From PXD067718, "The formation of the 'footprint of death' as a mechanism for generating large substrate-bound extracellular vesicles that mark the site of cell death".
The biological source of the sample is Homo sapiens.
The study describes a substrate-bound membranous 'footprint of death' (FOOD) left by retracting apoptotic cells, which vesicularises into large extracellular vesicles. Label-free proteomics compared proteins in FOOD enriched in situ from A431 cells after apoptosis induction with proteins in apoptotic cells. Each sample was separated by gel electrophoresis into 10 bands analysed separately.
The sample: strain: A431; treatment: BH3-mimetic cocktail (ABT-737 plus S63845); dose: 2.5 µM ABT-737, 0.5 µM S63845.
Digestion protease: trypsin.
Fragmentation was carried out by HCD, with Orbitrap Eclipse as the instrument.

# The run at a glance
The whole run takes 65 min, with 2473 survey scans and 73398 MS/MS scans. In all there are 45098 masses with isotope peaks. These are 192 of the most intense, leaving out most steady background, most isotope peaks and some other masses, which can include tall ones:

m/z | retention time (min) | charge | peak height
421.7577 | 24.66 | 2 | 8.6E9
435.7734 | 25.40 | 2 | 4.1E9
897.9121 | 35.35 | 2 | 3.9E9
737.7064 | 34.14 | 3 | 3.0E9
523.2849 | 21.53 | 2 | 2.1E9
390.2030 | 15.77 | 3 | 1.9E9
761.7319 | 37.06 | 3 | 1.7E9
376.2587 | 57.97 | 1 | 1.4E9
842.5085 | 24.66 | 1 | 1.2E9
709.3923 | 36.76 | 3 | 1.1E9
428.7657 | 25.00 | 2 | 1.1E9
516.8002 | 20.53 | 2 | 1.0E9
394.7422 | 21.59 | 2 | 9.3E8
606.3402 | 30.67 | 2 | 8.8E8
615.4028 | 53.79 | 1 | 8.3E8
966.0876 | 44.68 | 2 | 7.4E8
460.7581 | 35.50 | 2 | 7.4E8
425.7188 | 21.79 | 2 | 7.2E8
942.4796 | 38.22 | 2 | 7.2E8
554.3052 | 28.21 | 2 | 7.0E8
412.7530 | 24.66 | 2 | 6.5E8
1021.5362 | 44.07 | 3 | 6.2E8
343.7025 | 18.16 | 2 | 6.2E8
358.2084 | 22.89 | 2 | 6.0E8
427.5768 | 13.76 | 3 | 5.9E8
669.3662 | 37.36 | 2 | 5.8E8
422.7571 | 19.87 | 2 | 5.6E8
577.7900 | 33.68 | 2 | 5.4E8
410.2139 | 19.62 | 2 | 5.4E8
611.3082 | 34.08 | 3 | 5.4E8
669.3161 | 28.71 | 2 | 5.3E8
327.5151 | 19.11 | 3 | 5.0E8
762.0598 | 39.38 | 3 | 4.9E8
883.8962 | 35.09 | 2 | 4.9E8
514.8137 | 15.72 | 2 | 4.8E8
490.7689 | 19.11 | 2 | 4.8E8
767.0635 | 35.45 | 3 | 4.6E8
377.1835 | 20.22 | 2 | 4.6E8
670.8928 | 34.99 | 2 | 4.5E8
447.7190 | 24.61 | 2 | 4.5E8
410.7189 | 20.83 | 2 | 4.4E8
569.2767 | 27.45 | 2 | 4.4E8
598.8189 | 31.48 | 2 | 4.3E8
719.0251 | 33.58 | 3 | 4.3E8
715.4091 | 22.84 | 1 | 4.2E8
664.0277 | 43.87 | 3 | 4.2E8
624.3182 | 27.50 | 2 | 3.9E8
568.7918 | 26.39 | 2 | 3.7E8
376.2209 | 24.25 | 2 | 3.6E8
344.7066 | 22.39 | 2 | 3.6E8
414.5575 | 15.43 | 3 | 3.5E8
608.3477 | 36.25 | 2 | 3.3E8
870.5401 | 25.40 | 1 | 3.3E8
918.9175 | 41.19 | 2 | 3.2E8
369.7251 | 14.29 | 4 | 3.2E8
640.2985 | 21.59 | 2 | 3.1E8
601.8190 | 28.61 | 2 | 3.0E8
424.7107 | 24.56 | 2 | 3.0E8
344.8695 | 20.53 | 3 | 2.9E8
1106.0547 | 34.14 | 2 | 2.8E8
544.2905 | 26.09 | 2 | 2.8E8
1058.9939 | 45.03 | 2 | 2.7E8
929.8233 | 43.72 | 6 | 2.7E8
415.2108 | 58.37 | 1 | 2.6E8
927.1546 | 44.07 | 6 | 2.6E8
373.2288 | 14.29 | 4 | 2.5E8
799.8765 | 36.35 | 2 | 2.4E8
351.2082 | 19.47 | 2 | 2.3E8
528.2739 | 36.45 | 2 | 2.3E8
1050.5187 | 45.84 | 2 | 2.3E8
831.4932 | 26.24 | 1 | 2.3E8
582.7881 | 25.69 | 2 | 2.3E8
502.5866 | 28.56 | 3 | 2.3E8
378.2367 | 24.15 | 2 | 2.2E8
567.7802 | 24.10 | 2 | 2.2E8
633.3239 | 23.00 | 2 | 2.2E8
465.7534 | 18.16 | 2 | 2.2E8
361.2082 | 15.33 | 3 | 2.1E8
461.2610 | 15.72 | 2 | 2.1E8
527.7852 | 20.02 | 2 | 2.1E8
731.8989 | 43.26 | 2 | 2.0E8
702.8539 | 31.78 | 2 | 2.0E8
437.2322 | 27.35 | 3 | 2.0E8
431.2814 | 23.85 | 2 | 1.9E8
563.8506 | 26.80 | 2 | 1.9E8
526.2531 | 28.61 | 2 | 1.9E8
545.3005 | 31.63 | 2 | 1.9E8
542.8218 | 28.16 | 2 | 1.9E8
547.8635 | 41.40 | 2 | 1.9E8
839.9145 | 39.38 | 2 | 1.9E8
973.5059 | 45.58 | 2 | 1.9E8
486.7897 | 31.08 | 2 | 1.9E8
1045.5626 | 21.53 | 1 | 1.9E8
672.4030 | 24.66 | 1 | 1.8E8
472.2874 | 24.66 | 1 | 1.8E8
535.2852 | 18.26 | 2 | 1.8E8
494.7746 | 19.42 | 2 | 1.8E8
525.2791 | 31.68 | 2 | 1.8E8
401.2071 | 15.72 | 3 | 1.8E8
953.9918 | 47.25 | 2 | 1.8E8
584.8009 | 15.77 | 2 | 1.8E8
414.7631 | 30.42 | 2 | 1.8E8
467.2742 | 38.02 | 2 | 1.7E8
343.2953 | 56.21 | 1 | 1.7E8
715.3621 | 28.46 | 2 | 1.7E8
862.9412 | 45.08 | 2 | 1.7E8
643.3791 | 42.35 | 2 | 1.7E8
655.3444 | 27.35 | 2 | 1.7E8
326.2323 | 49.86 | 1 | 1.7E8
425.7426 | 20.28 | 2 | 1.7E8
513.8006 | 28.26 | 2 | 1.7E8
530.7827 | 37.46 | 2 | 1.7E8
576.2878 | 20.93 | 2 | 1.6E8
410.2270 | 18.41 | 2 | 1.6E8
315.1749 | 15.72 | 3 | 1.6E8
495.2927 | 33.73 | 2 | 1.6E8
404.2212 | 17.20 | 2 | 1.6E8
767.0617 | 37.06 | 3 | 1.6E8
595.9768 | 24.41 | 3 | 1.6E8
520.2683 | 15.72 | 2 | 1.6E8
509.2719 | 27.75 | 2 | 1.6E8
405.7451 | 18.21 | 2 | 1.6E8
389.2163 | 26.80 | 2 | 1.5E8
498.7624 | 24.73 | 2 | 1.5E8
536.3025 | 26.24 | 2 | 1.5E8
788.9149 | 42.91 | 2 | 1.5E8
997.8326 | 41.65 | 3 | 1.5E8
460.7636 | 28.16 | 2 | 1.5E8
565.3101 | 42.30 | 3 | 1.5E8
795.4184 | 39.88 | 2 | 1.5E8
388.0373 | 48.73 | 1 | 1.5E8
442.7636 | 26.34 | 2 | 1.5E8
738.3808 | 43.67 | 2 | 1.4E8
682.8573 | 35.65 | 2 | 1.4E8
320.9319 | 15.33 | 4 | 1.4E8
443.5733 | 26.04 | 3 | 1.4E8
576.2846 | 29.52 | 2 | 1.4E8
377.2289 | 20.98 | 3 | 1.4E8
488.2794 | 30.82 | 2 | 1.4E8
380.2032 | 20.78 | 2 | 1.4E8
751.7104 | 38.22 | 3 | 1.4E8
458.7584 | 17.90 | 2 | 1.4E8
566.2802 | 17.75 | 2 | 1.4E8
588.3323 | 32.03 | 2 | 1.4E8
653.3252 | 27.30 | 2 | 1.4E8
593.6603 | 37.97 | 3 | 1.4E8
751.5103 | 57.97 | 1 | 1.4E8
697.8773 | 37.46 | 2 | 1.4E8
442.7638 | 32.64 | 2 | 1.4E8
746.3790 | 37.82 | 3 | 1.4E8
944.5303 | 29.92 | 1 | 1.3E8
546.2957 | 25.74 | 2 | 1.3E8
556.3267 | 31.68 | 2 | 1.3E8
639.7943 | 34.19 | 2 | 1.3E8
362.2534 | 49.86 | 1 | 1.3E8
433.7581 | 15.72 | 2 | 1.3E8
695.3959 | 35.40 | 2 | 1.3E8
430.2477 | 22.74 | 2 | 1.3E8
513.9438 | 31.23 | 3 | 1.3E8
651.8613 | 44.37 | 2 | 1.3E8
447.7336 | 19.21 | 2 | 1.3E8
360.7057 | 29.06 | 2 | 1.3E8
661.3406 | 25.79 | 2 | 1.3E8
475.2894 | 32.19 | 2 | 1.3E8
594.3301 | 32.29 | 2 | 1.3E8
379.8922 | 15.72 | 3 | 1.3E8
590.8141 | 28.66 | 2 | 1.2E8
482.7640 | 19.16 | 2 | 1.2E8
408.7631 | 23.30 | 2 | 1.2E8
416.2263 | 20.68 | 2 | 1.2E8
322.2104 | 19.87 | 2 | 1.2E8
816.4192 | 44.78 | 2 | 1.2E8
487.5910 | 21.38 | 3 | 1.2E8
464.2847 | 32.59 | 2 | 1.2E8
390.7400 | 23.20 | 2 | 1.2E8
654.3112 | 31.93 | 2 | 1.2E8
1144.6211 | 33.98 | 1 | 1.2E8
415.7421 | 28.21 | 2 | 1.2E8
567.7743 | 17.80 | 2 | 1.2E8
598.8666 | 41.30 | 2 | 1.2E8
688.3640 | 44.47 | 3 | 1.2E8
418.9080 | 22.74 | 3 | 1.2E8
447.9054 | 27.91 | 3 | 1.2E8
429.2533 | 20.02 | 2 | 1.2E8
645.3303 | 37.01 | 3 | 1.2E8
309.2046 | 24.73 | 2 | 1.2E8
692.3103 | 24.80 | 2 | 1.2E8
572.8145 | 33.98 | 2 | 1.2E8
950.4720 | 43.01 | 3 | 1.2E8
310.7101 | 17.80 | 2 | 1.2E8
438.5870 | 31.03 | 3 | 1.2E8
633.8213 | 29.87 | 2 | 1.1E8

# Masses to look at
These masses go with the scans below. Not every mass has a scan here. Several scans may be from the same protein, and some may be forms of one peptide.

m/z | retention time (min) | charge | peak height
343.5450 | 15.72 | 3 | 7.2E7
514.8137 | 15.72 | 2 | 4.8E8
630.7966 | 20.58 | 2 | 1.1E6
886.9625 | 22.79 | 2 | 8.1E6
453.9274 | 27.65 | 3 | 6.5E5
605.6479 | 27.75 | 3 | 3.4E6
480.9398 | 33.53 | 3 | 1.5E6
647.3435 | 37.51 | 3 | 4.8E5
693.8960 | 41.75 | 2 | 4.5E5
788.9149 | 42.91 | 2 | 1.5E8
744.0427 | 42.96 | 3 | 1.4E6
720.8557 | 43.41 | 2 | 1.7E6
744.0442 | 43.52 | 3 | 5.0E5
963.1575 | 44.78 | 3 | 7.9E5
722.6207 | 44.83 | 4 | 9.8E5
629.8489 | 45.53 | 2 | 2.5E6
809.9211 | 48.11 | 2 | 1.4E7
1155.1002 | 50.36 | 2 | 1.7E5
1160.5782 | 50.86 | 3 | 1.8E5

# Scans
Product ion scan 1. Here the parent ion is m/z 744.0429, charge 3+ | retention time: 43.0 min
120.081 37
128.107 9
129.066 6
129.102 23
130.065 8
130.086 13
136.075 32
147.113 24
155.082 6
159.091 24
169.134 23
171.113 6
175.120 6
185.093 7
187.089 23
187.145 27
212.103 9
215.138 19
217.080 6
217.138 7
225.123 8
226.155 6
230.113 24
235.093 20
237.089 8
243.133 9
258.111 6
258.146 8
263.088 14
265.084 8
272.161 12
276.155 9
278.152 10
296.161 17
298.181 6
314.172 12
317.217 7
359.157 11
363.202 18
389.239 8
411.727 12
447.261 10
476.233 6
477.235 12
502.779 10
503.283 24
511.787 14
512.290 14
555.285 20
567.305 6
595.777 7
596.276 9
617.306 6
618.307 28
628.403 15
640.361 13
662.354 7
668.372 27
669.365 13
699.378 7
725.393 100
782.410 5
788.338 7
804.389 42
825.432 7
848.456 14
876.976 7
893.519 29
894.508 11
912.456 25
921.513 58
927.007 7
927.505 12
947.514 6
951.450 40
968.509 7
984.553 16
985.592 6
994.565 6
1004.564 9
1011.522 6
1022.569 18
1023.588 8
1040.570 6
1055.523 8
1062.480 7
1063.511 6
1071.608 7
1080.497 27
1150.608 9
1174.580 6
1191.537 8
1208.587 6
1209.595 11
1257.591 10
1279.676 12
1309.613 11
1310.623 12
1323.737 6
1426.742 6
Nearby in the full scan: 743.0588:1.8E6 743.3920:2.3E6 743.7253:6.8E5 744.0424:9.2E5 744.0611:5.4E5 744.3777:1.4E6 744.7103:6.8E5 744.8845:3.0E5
Likeliest peptide: [Acetyl]-VREQLGPVTQEFWDNLEK, leaning
Source protein: Apolipoprotein A-I (APOA1, P15497, Bos taurus), a common contaminant, if the peptide is right
Peaks accounted for: y1+ at 147.113, y2+ at 276.155, y3+ at 389.239, y4+ at 503.283, y5+ at 618.307, y6+ at 804.389, y7+ at 951.450, y7++ at 476.233, y8+ at 1080.497, y10+ at 1309.613, b4+ at 555.285, b4++ at 278.152, b5+ at 668.372, b6+ at 725.393, b6++ at 363.202, b7++ at 411.727, b8+ at 921.513, b9+ at 1022.569, b9++ at 511.787, b10+ at 1150.608, b11+ at 1279.676, b12+ at 1426.742, y1-H2O+ at 129.102, y1-NH3+ at 130.086, y2-H2O+ at 258.146, y8-H2O+ at 1062.480, y9-NH3+ at 1191.537, y9-H2O++ at 595.777, y9-NH3++ at 596.276, b9-H2O+ at 1004.564, b9-H2O++ at 502.779, b10-NH3++ at 567.305, b15-H2O++ at 912.456, a8+ at 893.519, a9+ at 994.565, int GP at 155.082, int LG at 171.113, int TQ-H2O at 212.103, int LE-CO at 215.138, int LE-H2O at 225.123, int TQ at 230.113, int LE at 243.133, int EQ at 258.111, int TQE at 359.157, F immonium at 120.081, W immonium at 159.091, b9++ 13C at 512.290, y10+ 13C at 1310.623

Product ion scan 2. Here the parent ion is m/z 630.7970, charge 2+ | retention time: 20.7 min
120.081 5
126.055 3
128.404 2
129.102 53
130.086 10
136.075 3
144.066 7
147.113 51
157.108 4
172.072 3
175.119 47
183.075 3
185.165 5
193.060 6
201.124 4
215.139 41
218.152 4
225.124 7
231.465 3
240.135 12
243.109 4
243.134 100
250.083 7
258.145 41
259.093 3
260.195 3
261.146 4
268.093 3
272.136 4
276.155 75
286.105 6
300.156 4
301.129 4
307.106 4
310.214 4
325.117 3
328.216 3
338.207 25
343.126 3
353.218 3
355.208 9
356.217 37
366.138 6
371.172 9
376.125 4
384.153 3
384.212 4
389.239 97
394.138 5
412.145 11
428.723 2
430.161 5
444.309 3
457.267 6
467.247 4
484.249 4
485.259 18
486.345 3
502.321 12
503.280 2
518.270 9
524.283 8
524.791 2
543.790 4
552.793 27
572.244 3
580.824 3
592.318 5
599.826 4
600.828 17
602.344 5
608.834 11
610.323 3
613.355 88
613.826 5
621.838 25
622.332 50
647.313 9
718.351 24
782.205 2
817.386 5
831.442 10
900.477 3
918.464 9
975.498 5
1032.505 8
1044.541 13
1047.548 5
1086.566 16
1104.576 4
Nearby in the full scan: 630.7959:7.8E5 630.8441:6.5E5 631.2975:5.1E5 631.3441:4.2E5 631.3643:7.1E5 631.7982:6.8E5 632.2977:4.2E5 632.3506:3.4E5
Likeliest peptide: [Acetyl]-EGGGSLAEYHAK, tentative
Source protein: Apolipoprotein A-I (APOA1, P15497, Bos taurus), a common contaminant, if the peptide is right
Peaks accounted for: y1+ at 147.113, y2+ at 218.152, y3+ at 355.208, y4+ at 518.270, y5+ at 647.313, y6+ at 718.351, y7+ at 831.442, y8+ at 918.464, y9+ at 975.498, y10+ at 1032.505, b3+ at 286.105, b4+ at 343.126, b5+ at 430.161, y1-H2O+ at 129.102, y1-NH3+ at 130.086, y2-NH3+ at 201.124, b3-H2O+ at 268.093, b4-H2O+ at 325.117, b5-H2O+ at 412.145, a1+ at 144.066, Y immonium at 136.075

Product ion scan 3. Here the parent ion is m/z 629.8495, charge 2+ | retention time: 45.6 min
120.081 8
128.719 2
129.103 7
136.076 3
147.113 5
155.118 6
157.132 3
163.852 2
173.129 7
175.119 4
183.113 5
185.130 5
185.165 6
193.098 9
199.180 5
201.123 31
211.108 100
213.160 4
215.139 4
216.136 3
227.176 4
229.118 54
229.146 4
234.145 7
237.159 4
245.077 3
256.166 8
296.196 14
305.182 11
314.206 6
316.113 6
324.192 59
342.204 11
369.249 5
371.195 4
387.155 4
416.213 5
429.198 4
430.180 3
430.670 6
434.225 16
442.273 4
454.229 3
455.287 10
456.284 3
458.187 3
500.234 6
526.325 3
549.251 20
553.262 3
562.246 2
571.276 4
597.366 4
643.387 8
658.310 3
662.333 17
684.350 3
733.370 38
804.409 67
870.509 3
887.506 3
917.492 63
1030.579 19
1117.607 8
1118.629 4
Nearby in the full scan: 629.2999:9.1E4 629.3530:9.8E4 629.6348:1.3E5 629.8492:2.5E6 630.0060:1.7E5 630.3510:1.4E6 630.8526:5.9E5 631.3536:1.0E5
Likeliest peptide: [Acetyl]-VSILAAIDEASK, fairly confident
Source protein: Apolipoprotein A-I (APOA1, P15497, Bos taurus), a common contaminant
Peaks accounted for: y1+ at 147.113, y2+ at 234.145, y3+ at 305.182, y4+ at 434.225, y5+ at 549.251, y6+ at 662.333, y7+ at 733.370, y8+ at 804.409, y9+ at 917.492, y10+ at 1030.579, y11+ at 1117.607, b2+ at 229.118, b3+ at 342.204, b4+ at 455.287, b5+ at 526.325, b6+ at 597.366, y1-H2O+ at 129.103, y2-H2O+ at 216.136, y4-H2O+ at 416.213, b2-H2O+ at 211.108, b3-H2O+ at 324.192, a2+ at 201.123, a3+ at 314.206, int LA-CO at 157.132, int LA at 185.130, int IL-CO at 199.180, int IL at 227.176, int DE at 245.077, int LAA at 256.166, int DEA at 316.113, int ILAA at 369.249, int AAID at 371.195, int AIDE at 429.198

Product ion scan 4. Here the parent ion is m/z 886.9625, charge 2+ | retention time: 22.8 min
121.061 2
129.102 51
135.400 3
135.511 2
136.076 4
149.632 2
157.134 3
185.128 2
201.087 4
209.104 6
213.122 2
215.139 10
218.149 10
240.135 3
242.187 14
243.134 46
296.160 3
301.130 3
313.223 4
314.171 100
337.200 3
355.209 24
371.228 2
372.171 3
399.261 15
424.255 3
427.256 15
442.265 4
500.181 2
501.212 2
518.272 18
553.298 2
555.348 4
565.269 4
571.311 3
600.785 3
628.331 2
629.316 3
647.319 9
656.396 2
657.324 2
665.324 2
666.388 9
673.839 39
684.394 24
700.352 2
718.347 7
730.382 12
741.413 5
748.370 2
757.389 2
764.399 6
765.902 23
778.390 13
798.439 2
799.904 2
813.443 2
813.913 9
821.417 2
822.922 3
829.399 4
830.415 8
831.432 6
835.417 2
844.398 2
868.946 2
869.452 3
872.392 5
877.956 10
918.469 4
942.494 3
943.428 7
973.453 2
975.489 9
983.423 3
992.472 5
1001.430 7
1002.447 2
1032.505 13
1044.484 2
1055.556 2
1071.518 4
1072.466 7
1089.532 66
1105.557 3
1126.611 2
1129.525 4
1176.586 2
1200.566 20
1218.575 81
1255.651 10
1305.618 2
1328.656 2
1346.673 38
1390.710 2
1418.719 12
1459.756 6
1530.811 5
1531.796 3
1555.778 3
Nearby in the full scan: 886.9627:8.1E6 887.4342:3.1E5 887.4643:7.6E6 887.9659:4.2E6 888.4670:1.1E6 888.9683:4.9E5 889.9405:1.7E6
Likeliest peptide: LEALKEGGGSLAEYHAK, confident
Source protein: Apolipoprotein A-I (APOA1, P15497, Bos taurus), a common contaminant
Peaks accounted for: y2+ at 218.149, y3+ at 355.209, y4+ at 518.272, y5+ at 647.319, y6+ at 718.347, y7+ at 831.432, y8+ at 918.469, y9+ at 975.489, y10+ at 1032.505, y11+ at 1089.532, y12+ at 1218.575, y13+ at 1346.673, y13++ at 673.839, y14+ at 1459.756, y14++ at 730.382, y15++ at 765.902, y16++ at 830.415, b2+ at 243.134, b3+ at 314.171, b4+ at 427.256, b5+ at 555.348, b6+ at 684.394, b7+ at 741.413, b8+ at 798.439, b10+ at 942.494, b12+ at 1126.611, b13+ at 1255.651, b13++ at 628.331, b14+ at 1418.719, b15+ at 1555.778, b15++ at 778.390, b16++ at 813.913, y1-H2O+ at 129.102, y3-H2O+ at 337.200, y11-H2O+ at 1071.518, y12-H2O+ at 1200.566, y12-H2O++ at 600.785, y13-H2O+ at 1328.656, y13-NH3++ at 665.324, y15-NH3++ at 757.389, y16-H2O++ at 821.417, b3-H2O+ at 296.160, b6-H2O+ at 666.388, a2+ at 215.139, a4+ at 399.261, a6+ at 656.396, p-H2O++ at 877.956, int AL-CO at 157.134, int AL at 185.128, int EA at 201.087, int HA at 209.104, int LK at 242.187, int YH at 301.130, int ALK at 313.223, int LKE at 371.228, int EALK at 442.265, int AEYH at 501.212, Y immonium at 136.076

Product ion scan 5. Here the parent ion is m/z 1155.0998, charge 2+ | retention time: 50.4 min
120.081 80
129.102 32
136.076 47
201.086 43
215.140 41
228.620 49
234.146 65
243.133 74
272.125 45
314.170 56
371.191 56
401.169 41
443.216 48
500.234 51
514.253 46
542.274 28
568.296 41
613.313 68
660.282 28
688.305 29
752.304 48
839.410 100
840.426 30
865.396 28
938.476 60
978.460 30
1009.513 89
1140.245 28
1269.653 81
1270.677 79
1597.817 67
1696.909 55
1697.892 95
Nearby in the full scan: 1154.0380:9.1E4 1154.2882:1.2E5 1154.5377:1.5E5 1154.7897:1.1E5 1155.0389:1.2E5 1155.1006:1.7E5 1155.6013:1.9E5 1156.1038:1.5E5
Likeliest peptide: LEAEAVVNDVLFAVNNMFVSK, confident
Source protein: GSK3B-interacting protein (GSKIP, Q9P0R6)
Peaks accounted for: y2+ at 234.146, y7+ at 839.410, y8+ at 938.476, y9+ at 1009.513, y11+ at 1269.653, y14+ at 1597.817, b2+ at 243.133, b3+ at 314.170, b4+ at 443.216, b5+ at 514.253, b6+ at 613.313, y1-H2O+ at 129.102, y15-NH3++ at 840.426, a2+ at 215.140, int EA at 201.086, int AEA at 272.125, int AEAV at 371.191, int EAEA at 401.169, F immonium at 120.081

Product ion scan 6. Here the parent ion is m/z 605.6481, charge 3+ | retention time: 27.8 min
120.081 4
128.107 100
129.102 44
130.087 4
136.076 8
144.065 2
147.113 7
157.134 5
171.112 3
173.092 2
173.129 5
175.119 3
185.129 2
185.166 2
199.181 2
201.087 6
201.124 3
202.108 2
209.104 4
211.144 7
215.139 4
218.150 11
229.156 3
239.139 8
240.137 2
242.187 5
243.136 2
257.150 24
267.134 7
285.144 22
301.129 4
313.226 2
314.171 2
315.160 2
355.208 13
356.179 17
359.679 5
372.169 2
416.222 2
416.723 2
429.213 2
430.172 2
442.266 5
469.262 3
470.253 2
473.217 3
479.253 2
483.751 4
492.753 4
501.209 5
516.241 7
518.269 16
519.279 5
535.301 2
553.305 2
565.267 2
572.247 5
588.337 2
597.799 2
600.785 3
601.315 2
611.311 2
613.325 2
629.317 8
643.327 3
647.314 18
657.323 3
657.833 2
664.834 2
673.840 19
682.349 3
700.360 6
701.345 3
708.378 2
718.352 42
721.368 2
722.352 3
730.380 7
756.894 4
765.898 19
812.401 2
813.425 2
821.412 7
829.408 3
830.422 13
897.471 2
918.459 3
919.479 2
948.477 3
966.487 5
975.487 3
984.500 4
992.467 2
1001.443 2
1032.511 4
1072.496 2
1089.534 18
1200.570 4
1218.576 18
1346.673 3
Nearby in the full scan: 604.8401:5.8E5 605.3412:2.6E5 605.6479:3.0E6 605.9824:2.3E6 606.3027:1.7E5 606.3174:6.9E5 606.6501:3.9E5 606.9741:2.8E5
Compared with scan 4, this peptide measures about 42.01 Da heavier. Recurring here: that scan's y10+, y11+, y12+, y13+, y13++, y14++, y15++ and y16++. Moved by the same mass: scan 4's b2+ to 285.144, b3+ to 356.179, b4+ to 469.262, b10+ to 984.500.
Likeliest peptide: [Acetyl]-LEALKEGGGSLAEYHAK, fairly confident
Source protein: Apolipoprotein A-I (APOA1, P15497, Bos taurus), a common contaminant
Peaks accounted for: y1+ at 147.113, y2+ at 218.150, y3+ at 355.208, y4+ at 518.269, y5+ at 647.314, y6+ at 718.352, y6++ at 359.679, y7++ at 416.222, y8+ at 918.459, y9+ at 975.487, y10+ at 1032.511, y11+ at 1089.534, y12+ at 1218.576, y13+ at 1346.673, y13++ at 673.840, y14++ at 730.380, y15++ at 765.898, y16++ at 830.422, b2+ at 285.144, b3+ at 356.179, b4+ at 469.262, b9+ at 897.471, b10+ at 984.500, b10++ at 492.753, y1-H2O+ at 129.102, y1-NH3+ at 130.087, y2-NH3+ at 201.124, y7-H2O+ at 813.425, y11-NH3+ at 1072.496, y12-H2O+ at 1200.570, y12-H2O++ at 600.785, y13-H2O++ at 664.834, y14-H2O++ at 721.368, y15-H2O++ at 756.894, y16-H2O++ at 821.412, b2-H2O+ at 267.134, b10-H2O+ at 966.487, b10-H2O++ at 483.751, b14-NH3++ at 722.352, a1+ at 128.107, a2+ at 257.150, int AL-CO at 157.134, int EA-CO at 173.092, int AL at 185.129, int EA at 201.087, int HA at 209.104, int LK at 242.187, int YH at 301.129, int ALK at 313.226, int EAL at 314.171, int YHA at 372.169, int EYH at 430.172, int EALK at 442.266, int AEYH at 501.209, Y immonium at 136.076, y7++ 13C at 416.723

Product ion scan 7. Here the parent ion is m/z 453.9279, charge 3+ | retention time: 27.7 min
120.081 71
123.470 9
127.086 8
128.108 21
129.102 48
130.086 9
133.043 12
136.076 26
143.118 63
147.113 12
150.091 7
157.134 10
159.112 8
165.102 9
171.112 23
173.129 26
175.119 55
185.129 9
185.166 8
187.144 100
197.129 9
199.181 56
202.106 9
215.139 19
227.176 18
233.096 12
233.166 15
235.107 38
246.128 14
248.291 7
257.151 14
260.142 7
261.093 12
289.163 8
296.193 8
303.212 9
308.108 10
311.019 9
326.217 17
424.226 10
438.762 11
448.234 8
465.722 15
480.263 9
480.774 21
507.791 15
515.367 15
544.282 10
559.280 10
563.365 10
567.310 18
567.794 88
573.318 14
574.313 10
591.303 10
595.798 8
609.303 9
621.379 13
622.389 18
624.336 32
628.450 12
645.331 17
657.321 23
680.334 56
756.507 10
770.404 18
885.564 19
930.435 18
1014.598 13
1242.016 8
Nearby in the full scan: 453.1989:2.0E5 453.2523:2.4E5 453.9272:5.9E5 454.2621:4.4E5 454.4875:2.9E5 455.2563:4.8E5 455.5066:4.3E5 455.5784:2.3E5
Likeliest peptide: TIMEEQLVLKR, confident
Source protein: Complex I assembly factor ACAD9, mitochondrial (ACAD9, Q9H845)
Peaks accounted for: y1+ at 175.119, y2+ at 303.212, y4+ at 515.367, y5+ at 628.450, y6+ at 756.507, y7+ at 885.564, y8+ at 1014.598, y9++ at 573.318, b2+ at 215.139, b2-H2O+ at 197.129, a2+ at 187.144

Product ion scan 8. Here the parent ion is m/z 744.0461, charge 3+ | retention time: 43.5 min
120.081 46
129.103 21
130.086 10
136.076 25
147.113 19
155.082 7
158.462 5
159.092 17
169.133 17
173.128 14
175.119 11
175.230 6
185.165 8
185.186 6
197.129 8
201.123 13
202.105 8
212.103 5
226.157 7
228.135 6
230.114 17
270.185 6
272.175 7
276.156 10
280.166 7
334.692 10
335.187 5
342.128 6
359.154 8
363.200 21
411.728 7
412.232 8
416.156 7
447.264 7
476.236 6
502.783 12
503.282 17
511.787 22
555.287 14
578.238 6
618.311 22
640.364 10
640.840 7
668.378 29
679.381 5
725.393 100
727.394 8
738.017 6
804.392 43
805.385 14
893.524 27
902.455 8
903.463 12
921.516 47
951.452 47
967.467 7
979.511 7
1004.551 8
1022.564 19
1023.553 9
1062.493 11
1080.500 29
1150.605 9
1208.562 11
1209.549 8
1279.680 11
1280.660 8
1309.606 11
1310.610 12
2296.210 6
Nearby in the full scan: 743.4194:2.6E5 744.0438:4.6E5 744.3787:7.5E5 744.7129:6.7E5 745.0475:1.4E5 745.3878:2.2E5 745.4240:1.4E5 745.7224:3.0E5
Likeliest peptide: [Acetyl]-VREQLGPVTQEFWDNLEK, leaning
Source protein: Apolipoprotein A-I (APOA1, P15497, Bos taurus), a common contaminant, if the peptide is right
Peaks accounted for: y1+ at 147.113, y2+ at 276.156, y4+ at 503.282, y5+ at 618.311, y6+ at 804.392, y7+ at 951.452, y7++ at 476.236, y8+ at 1080.500, y9+ at 1208.562, y10+ at 1309.606, y15++ at 902.455, b4+ at 555.287, b5+ at 668.378, b5++ at 334.692, b6+ at 725.393, b6++ at 363.200, b7++ at 411.728, b8+ at 921.516, b9+ at 1022.564, b9++ at 511.787, b11+ at 1279.680, y1-H2O+ at 129.103, y1-NH3+ at 130.086, y8-H2O+ at 1062.493, b9-H2O+ at 1004.551, b9-H2O++ at 502.783, a8+ at 893.524, int GP at 155.082, int PV-CO at 169.133, int VT-CO at 173.128, int PV at 197.129, int VT at 201.123, int TQ-H2O at 212.103, int NL at 228.135, int TQ at 230.114, int TQE at 359.154, int WDN at 416.156, F immonium at 120.081, W immonium at 159.092, y10+ 13C at 1310.610

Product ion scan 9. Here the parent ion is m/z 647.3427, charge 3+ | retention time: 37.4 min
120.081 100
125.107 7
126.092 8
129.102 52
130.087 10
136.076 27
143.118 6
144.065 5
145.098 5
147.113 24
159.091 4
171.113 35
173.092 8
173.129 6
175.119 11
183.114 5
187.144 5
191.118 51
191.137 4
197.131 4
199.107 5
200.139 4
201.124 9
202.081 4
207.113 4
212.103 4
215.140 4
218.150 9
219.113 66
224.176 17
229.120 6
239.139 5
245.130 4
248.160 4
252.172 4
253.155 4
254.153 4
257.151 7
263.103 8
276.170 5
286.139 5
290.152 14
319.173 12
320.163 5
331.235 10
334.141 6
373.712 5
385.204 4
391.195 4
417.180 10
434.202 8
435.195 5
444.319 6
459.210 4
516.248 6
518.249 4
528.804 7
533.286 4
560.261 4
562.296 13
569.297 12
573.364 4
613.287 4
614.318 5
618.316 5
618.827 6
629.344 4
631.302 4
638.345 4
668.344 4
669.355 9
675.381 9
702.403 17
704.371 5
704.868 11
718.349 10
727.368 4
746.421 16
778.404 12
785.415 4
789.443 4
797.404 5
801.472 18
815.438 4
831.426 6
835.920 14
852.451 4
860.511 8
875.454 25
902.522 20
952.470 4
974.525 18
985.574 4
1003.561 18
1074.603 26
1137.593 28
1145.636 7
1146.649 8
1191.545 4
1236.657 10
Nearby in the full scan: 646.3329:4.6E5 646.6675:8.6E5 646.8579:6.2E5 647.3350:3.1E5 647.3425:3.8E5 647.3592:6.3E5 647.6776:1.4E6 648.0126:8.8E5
Likeliest peptide: [Acetyl]-VKDFATVYVEAIKDSGR, fairly confident
Source protein: Apolipoprotein A-I (APOA1, P15497, Bos taurus), a common contaminant
Peaks accounted for: y1+ at 175.119, y3+ at 319.173, y4+ at 434.202, y5+ at 562.296, y6+ at 675.381, y7+ at 746.421, y7++ at 373.712, y8+ at 875.454, y9+ at 974.525, y10+ at 1137.593, y10++ at 569.297, y11+ at 1236.657, y11++ at 618.827, y12++ at 669.355, y13++ at 704.868, y14++ at 778.404, y15++ at 835.920, b3+ at 385.204, b6+ at 704.371, b9++ at 533.286, y4-NH3+ at 417.180, b2-H2O+ at 252.172, b2-NH3+ at 253.155, b7-H2O+ at 785.415, int FAT at 320.163, int DFA at 334.141, int KDF at 391.195, F immonium at 120.081, Y immonium at 136.076

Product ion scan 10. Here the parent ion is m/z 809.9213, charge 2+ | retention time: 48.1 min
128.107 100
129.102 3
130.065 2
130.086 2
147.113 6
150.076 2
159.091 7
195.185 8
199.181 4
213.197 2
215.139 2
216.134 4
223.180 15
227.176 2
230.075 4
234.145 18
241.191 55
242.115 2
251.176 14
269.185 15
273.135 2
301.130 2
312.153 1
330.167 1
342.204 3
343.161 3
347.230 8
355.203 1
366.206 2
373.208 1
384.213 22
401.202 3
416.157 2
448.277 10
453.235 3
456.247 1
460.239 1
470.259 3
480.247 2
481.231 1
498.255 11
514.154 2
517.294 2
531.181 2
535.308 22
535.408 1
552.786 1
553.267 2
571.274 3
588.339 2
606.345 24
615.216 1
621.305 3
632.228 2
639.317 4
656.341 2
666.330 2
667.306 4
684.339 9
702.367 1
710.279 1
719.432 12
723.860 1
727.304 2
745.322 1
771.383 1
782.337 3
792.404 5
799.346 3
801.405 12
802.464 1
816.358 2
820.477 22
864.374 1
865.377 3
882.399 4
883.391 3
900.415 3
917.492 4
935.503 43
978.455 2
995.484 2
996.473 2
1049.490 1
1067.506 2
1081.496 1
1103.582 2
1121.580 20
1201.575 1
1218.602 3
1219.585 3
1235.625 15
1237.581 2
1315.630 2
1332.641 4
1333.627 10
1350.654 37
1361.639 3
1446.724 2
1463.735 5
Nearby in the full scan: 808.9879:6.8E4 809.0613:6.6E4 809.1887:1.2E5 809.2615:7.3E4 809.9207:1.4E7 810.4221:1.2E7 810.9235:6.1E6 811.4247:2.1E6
Likeliest peptide: unidentified

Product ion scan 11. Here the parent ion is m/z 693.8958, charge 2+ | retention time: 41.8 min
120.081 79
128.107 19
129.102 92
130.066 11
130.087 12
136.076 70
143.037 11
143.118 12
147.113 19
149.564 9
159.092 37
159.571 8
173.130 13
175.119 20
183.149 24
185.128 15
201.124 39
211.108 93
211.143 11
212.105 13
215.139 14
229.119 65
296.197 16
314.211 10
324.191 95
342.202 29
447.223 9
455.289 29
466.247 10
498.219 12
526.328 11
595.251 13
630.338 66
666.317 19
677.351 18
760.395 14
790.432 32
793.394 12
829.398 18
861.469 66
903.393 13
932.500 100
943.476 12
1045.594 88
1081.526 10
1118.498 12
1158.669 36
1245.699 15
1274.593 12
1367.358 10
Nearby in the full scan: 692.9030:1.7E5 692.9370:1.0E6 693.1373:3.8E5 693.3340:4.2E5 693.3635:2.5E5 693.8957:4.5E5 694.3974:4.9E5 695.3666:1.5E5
Compared with scan 3, the neutral mass is about 128.09 Da heavier. Recurring here: scan 3's b2+, b3+, b4+, b5+ and y1+. Moved by the same mass: that scan's y5+ to 677.351 (y6+ here), y6+ to 790.432 (y7+ here), y7+ to 861.469 (y8+ here), y8+ to 932.500 (y9+ here), y9+ to 1045.594 (y10+ here).
Likeliest peptide: [Acetyl]-VSILAAIDEASKK, leaning
Source protein: Apolipoprotein A-I (APOA1, P15497, Bos taurus), a common contaminant, if the peptide is right
Peaks accounted for: y1+ at 147.113, y6+ at 677.351, y7+ at 790.432, y8+ at 861.469, y9+ at 932.500, y10+ at 1045.594, y11+ at 1158.669, y12+ at 1245.699, b2+ at 229.119, b3+ at 342.202, b4+ at 455.289, b5+ at 526.328, y1-H2O+ at 129.102, y1-NH3+ at 130.087, b2-H2O+ at 211.108, b3-H2O+ at 324.191, a2+ at 201.124, a3+ at 314.211, int LA at 185.128

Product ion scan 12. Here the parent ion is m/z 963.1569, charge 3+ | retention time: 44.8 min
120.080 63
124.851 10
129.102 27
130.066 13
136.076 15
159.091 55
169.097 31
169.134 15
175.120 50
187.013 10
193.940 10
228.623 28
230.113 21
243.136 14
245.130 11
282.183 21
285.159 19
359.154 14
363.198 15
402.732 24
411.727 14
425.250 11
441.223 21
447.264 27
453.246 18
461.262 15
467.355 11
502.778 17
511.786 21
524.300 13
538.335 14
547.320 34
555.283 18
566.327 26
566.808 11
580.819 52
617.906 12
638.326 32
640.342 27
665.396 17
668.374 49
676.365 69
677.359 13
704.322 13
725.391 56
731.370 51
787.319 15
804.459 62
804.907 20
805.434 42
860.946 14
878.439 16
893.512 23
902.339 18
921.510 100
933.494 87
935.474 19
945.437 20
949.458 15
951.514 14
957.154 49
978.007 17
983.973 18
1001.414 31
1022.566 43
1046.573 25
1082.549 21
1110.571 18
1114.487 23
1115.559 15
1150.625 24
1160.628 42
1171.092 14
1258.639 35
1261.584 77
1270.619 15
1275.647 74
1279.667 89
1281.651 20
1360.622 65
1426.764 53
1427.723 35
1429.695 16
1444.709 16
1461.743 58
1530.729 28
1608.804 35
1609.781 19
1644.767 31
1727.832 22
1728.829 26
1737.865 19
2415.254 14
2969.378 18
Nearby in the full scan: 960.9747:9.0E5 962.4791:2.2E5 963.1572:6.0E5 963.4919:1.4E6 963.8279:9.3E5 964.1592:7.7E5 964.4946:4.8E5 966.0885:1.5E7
Likeliest peptide: [Acetyl]-VREQLGPVTQEFWDNLEKETASLR, fairly confident
Source protein: Apolipoprotein A-I (APOA1, P15497, Bos taurus), a common contaminant
Peaks accounted for: y1+ at 175.120, y5+ at 547.320, y6+ at 676.365, y7+ at 804.459, y7++ at 402.732, y8+ at 933.494, y9+ at 1046.573, y10+ at 1160.628, y10++ at 580.819, y11+ at 1275.647, y11++ at 638.326, y12+ at 1461.743, y12++ at 731.370, y13+ at 1608.804, y13++ at 804.907, y14+ at 1737.865, y16++ at 983.973, y19++ at 1110.571, b4+ at 555.283, b5+ at 668.374, b6+ at 725.391, b6++ at 363.198, b7++ at 411.727, b8+ at 921.510, b8++ at 461.262, b9+ at 1022.566, b9++ at 511.786, b10+ at 1150.625, b11+ at 1279.667, b11++ at 640.342, b14+ at 1727.832, b19++ at 1171.092, y11-NH3+ at 1258.639, y12-NH3+ at 1444.709, b7-NH3+ at 805.434, b9-H2O++ at 502.778, b10-H2O++ at 566.808, p-H2O+++ at 957.154, int TQ at 230.113, int LE at 243.136, int TQE at 359.154, F immonium at 120.080, W immonium at 159.091, b14+ 13C at 1728.829

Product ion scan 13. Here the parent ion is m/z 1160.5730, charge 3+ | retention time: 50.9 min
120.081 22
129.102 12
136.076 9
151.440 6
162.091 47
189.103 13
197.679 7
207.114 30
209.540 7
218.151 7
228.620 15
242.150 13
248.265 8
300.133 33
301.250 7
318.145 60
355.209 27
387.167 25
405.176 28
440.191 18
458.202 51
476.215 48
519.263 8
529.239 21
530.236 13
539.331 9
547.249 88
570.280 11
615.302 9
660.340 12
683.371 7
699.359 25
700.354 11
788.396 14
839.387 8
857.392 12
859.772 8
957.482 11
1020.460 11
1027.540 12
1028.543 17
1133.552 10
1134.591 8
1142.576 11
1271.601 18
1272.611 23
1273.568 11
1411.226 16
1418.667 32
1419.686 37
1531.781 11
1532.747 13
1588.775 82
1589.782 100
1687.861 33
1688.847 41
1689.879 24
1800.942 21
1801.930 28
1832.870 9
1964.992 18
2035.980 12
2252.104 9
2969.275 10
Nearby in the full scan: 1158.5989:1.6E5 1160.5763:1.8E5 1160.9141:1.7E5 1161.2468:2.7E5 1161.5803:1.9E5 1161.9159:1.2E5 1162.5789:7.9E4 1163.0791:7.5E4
Likeliest peptide: [Acetyl]-FQSAAIGALQEASEAYLVGLFEDTNLC[Carbamidomethyl]AIHAK, fairly confident
Source protein: Histone H3.3 (H3-3A, P84243)
Peaks accounted for: y2+ at 218.151, y3+ at 355.209, y5+ at 539.331, y6+ at 699.359, y9+ at 1027.540, y10+ at 1142.576, y11+ at 1271.601, y12+ at 1418.667, y13+ at 1531.781, y14+ at 1588.775, y15+ at 1687.861, y16+ at 1800.942, b2+ at 318.145, b3+ at 405.176, b4+ at 476.215, b5+ at 547.249, b6+ at 660.340, b8+ at 788.396, y1-H2O+ at 129.102, b2-H2O+ at 300.133, b3-H2O+ at 387.167, b4-H2O+ at 458.202, b5-H2O+ at 529.239, a1+ at 162.091, int LQ at 242.150, F immonium at 120.081, Y immonium at 136.076, y11+ 13C at 1272.611, y14+ 13C at 1589.782, y16+ 13C at 1801.930

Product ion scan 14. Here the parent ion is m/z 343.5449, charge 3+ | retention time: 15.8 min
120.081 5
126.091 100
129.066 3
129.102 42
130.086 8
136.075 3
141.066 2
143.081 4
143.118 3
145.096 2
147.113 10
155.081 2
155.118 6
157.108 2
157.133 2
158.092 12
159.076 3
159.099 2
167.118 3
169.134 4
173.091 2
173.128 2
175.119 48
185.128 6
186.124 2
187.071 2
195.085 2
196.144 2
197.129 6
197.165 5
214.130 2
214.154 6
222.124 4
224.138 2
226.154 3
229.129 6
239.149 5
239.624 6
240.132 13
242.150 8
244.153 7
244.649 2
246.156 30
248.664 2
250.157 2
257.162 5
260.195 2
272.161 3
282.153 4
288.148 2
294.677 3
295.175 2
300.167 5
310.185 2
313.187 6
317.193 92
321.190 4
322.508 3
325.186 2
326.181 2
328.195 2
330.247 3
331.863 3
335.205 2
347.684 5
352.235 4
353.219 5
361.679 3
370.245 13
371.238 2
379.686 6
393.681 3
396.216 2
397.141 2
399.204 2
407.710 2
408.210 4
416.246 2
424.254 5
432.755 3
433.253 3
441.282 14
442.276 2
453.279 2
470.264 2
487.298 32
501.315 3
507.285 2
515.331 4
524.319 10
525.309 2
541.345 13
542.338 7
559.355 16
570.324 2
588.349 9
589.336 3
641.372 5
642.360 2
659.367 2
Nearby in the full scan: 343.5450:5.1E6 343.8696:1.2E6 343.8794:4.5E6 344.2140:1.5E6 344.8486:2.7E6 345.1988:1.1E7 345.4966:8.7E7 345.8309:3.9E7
Likeliest peptide: KQLATK[Acetyl]AAR, fairly confident
Source protein: Histone H3.3 (H3-3A, P84243) (or a close relative)
Peaks accounted for: y1+ at 175.119, y2+ at 246.156, y3+ at 317.193, y3++ at 159.099, y4+ at 487.298, y4++ at 244.153, y5+ at 588.349, y5++ at 294.677, b2+ at 257.162, b3+ at 370.245, b4+ at 441.282, y1-H2O+ at 157.108, y1-NH3+ at 158.092, y2-NH3+ at 229.129, y3-NH3+ at 300.167, y6-H2O+ at 641.372, y6-NH3+ at 642.360, y6-H2O++ at 321.190, b2-H2O+ at 239.149, b2-NH3+ at 240.132, b2-H2O++ at 120.081, b3-H2O+ at 352.235, b3-NH3+ at 353.219, b4-NH3+ at 424.254, b5-H2O+ at 524.319, int AA at 143.081, int AT-CO at 145.096, int AT-H2O at 155.081, int LA-CO at 157.133, int AT at 173.091, int LA at 185.128, int QL-CO at 214.154, int QL at 242.150, int TK[Acetyl] at 272.161, int QLA at 313.187, K(ac)-NH3 immonium at 126.091, K(ac) immonium at 143.118

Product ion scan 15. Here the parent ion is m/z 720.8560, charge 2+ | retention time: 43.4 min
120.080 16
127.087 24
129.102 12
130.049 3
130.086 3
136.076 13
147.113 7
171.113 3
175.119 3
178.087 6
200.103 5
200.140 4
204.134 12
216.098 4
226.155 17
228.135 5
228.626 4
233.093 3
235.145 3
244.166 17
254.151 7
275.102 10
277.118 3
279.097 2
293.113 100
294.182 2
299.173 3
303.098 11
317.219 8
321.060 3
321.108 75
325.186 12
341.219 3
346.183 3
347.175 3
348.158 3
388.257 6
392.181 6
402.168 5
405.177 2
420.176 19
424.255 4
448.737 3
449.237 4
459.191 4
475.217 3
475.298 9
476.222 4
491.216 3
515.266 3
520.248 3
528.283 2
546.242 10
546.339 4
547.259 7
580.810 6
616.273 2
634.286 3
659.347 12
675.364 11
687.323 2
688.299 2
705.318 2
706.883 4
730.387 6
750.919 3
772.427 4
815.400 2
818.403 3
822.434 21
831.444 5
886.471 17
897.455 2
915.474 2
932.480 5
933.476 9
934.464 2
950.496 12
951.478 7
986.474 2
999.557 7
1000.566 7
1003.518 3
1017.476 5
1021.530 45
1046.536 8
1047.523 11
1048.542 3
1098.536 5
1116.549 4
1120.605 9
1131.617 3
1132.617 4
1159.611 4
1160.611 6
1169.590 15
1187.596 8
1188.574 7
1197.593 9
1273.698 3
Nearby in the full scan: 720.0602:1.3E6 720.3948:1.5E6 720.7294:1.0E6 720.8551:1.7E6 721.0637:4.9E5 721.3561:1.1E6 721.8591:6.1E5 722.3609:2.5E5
Likeliest peptide: [Acetyl]-DYVAQFEASALGK, leaning
Source protein: Apolipoprotein A-I (APOA1, P15497, Bos taurus), a common contaminant, if the peptide is right
Peaks accounted for: y1+ at 147.113, y2+ at 204.134, y3+ at 317.219, y4+ at 388.257, y7+ at 675.364, y8+ at 822.434, y9+ at 950.496, y10+ at 1021.530, y11+ at 1120.605, b2+ at 321.108, b3+ at 420.176, b4+ at 491.216, y1-H2O+ at 129.102, y1-NH3+ at 130.086, y9-H2O+ at 932.480, y9-NH3+ at 933.476, y10-H2O+ at 1003.518, b2-H2O+ at 303.098, b3-H2O+ at 402.168, a1+ at 130.049, a2+ at 293.113, a3+ at 392.181, int VA at 171.113, int AQ at 200.103, int FE at 277.118, int VAQ at 299.173, int FEA at 348.158, int QFE at 405.177, F immonium at 120.080, Y immonium at 136.076

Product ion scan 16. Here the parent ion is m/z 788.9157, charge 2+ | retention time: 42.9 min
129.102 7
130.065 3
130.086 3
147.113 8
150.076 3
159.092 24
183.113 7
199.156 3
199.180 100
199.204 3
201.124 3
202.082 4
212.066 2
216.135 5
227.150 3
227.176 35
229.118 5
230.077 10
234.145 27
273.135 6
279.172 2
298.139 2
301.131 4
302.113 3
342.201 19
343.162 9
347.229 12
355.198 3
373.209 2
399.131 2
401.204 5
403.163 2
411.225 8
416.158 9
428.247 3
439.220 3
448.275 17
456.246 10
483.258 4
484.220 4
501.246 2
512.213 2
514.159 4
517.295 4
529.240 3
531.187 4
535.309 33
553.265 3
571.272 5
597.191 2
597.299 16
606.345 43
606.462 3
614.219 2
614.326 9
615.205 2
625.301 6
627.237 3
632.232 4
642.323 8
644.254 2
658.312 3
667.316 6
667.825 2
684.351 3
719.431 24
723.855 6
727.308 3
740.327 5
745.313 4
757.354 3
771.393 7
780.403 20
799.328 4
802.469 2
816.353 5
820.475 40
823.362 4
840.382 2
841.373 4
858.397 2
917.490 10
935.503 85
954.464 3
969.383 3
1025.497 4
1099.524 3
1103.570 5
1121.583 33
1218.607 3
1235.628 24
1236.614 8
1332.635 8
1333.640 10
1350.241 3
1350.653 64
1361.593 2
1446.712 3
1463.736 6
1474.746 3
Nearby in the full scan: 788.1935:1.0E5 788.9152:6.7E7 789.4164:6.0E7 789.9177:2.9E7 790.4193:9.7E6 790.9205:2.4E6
Likeliest peptide: LLDNWDTLASTLSK, confident
Source protein: Apolipoprotein A-I (APOA1, P15497, Bos taurus), a common contaminant
Peaks accounted for: y1+ at 147.113, y2+ at 234.145, y3+ at 347.229, y4+ at 448.275, y5+ at 535.309, y6+ at 606.345, y7+ at 719.431, y8+ at 820.475, y9+ at 935.503, y10+ at 1121.583, y11+ at 1235.628, y12+ at 1350.653, y13+ at 1463.736, b2+ at 227.176, b3+ at 342.201, b4+ at 456.246, b5+ at 642.323, b6+ at 757.354, b7+ at 858.397, y1-H2O+ at 129.102, y1-NH3+ at 130.086, y2-H2O+ at 216.135, y5-H2O+ at 517.295, y8-H2O+ at 802.469, y9-H2O+ at 917.490, y10-H2O+ at 1103.570, y11-NH3+ at 1218.607, y12-H2O+ at 1332.635, y12-NH3+ at 1333.640, y12-NH3++ at 667.316, y13-NH3+ at 1446.712, y13-NH3++ at 723.855, b4-NH3+ at 439.220, b5-NH3+ at 625.301, b6-NH3+ at 740.327, b7-H2O+ at 840.382, b7-NH3+ at 841.373, b8-NH3+ at 954.464, b9-NH3+ at 1025.497, a2+ at 199.180, a4+ at 428.247, a5+ at 614.326, p-NH3++ at 780.403, int LS-H2O at 183.113, int LS at 201.124, int DN-CO at 202.082, int LD at 229.118, int DN at 230.077, int NW-CO at 273.135, int NW at 301.131, int WD at 302.113, int LDN at 343.162, int TLAS at 373.209, int DTLA at 401.204, int WDT at 403.163, int DNW at 416.158, int LDNW at 529.240, int DNWD at 531.187, W immonium at 159.092

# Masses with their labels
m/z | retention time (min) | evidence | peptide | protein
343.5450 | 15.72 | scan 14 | KQLATK[Acetyl]AAR | H3-3A (or a close relative)
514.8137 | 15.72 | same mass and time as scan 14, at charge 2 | KQLATK[Acetyl]AAR | H3-3A (or a close relative)
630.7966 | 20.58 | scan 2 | [Acetyl]-EGGGSLAEYHAK (only a guess) | APOA1 of Bos taurus, a contaminant, if the peptide is right
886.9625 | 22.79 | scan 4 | LEALKEGGGSLAEYHAK | APOA1 of Bos taurus, a contaminant
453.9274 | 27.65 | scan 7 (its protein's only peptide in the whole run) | TIMEEQLVLKR | ACAD9 (rests on one peptide)
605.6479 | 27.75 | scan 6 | [Acetyl]-LEALKEGGGSLAEYHAK | APOA1 of Bos taurus, a contaminant
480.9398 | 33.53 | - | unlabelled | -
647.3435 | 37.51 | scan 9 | [Acetyl]-VKDFATVYVEAIKDSGR | APOA1 of Bos taurus, a contaminant
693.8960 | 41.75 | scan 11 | [Acetyl]-VSILAAIDEASKK (uncertain) | APOA1 of Bos taurus, a contaminant, if the peptide is right
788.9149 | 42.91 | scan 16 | LLDNWDTLASTLSK | APOA1 of Bos taurus, a contaminant
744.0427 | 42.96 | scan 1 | [Acetyl]-VREQLGPVTQEFWDNLEK (uncertain) | APOA1 of Bos taurus, a contaminant, if the peptide is right
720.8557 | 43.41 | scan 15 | [Acetyl]-DYVAQFEASALGK (uncertain) | APOA1 of Bos taurus, a contaminant, if the peptide is right
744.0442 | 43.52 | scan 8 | [Acetyl]-VREQLGPVTQEFWDNLEK (uncertain) | APOA1 of Bos taurus, a contaminant, if the peptide is right
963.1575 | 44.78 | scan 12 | [Acetyl]-VREQLGPVTQEFWDNLEKETASLR | APOA1 of Bos taurus, a contaminant
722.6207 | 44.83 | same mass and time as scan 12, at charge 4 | [Acetyl]-VREQLGPVTQEFWDNLEKETASLR | APOA1 of Bos taurus, a contaminant
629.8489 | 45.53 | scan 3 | [Acetyl]-VSILAAIDEASK | APOA1 of Bos taurus, a contaminant
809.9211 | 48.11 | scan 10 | unlabelled | -
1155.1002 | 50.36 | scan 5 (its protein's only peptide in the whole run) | LEAEAVVNDVLFAVNNMFVSK | GSKIP (rests on one peptide)
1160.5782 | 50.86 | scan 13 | [Acetyl]-FQSAAIGALQEASEAYLVGLFEDTNLC[Carbamidomethyl]AIHAK | H3-3A

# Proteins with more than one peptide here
- Scans 3, 4, 6, 9, 12 and 16: 5 peptides of Apolipoprotein A-I (APOA1, P15497, Bos taurus), a common contaminant. These scans cover residues 34-50, 69-106, 201-217 and 249-260 of its 265 residues. Scans 1, 2, 8, 11 and 15 may belong here too.
- Scans 13 and 14: 2 peptides of Histone H3.3 (H3-3A, P84243). These scans cover residues 19-27 and 85-116 of its 136 residues. 1 of the peptides could also come from a close relative.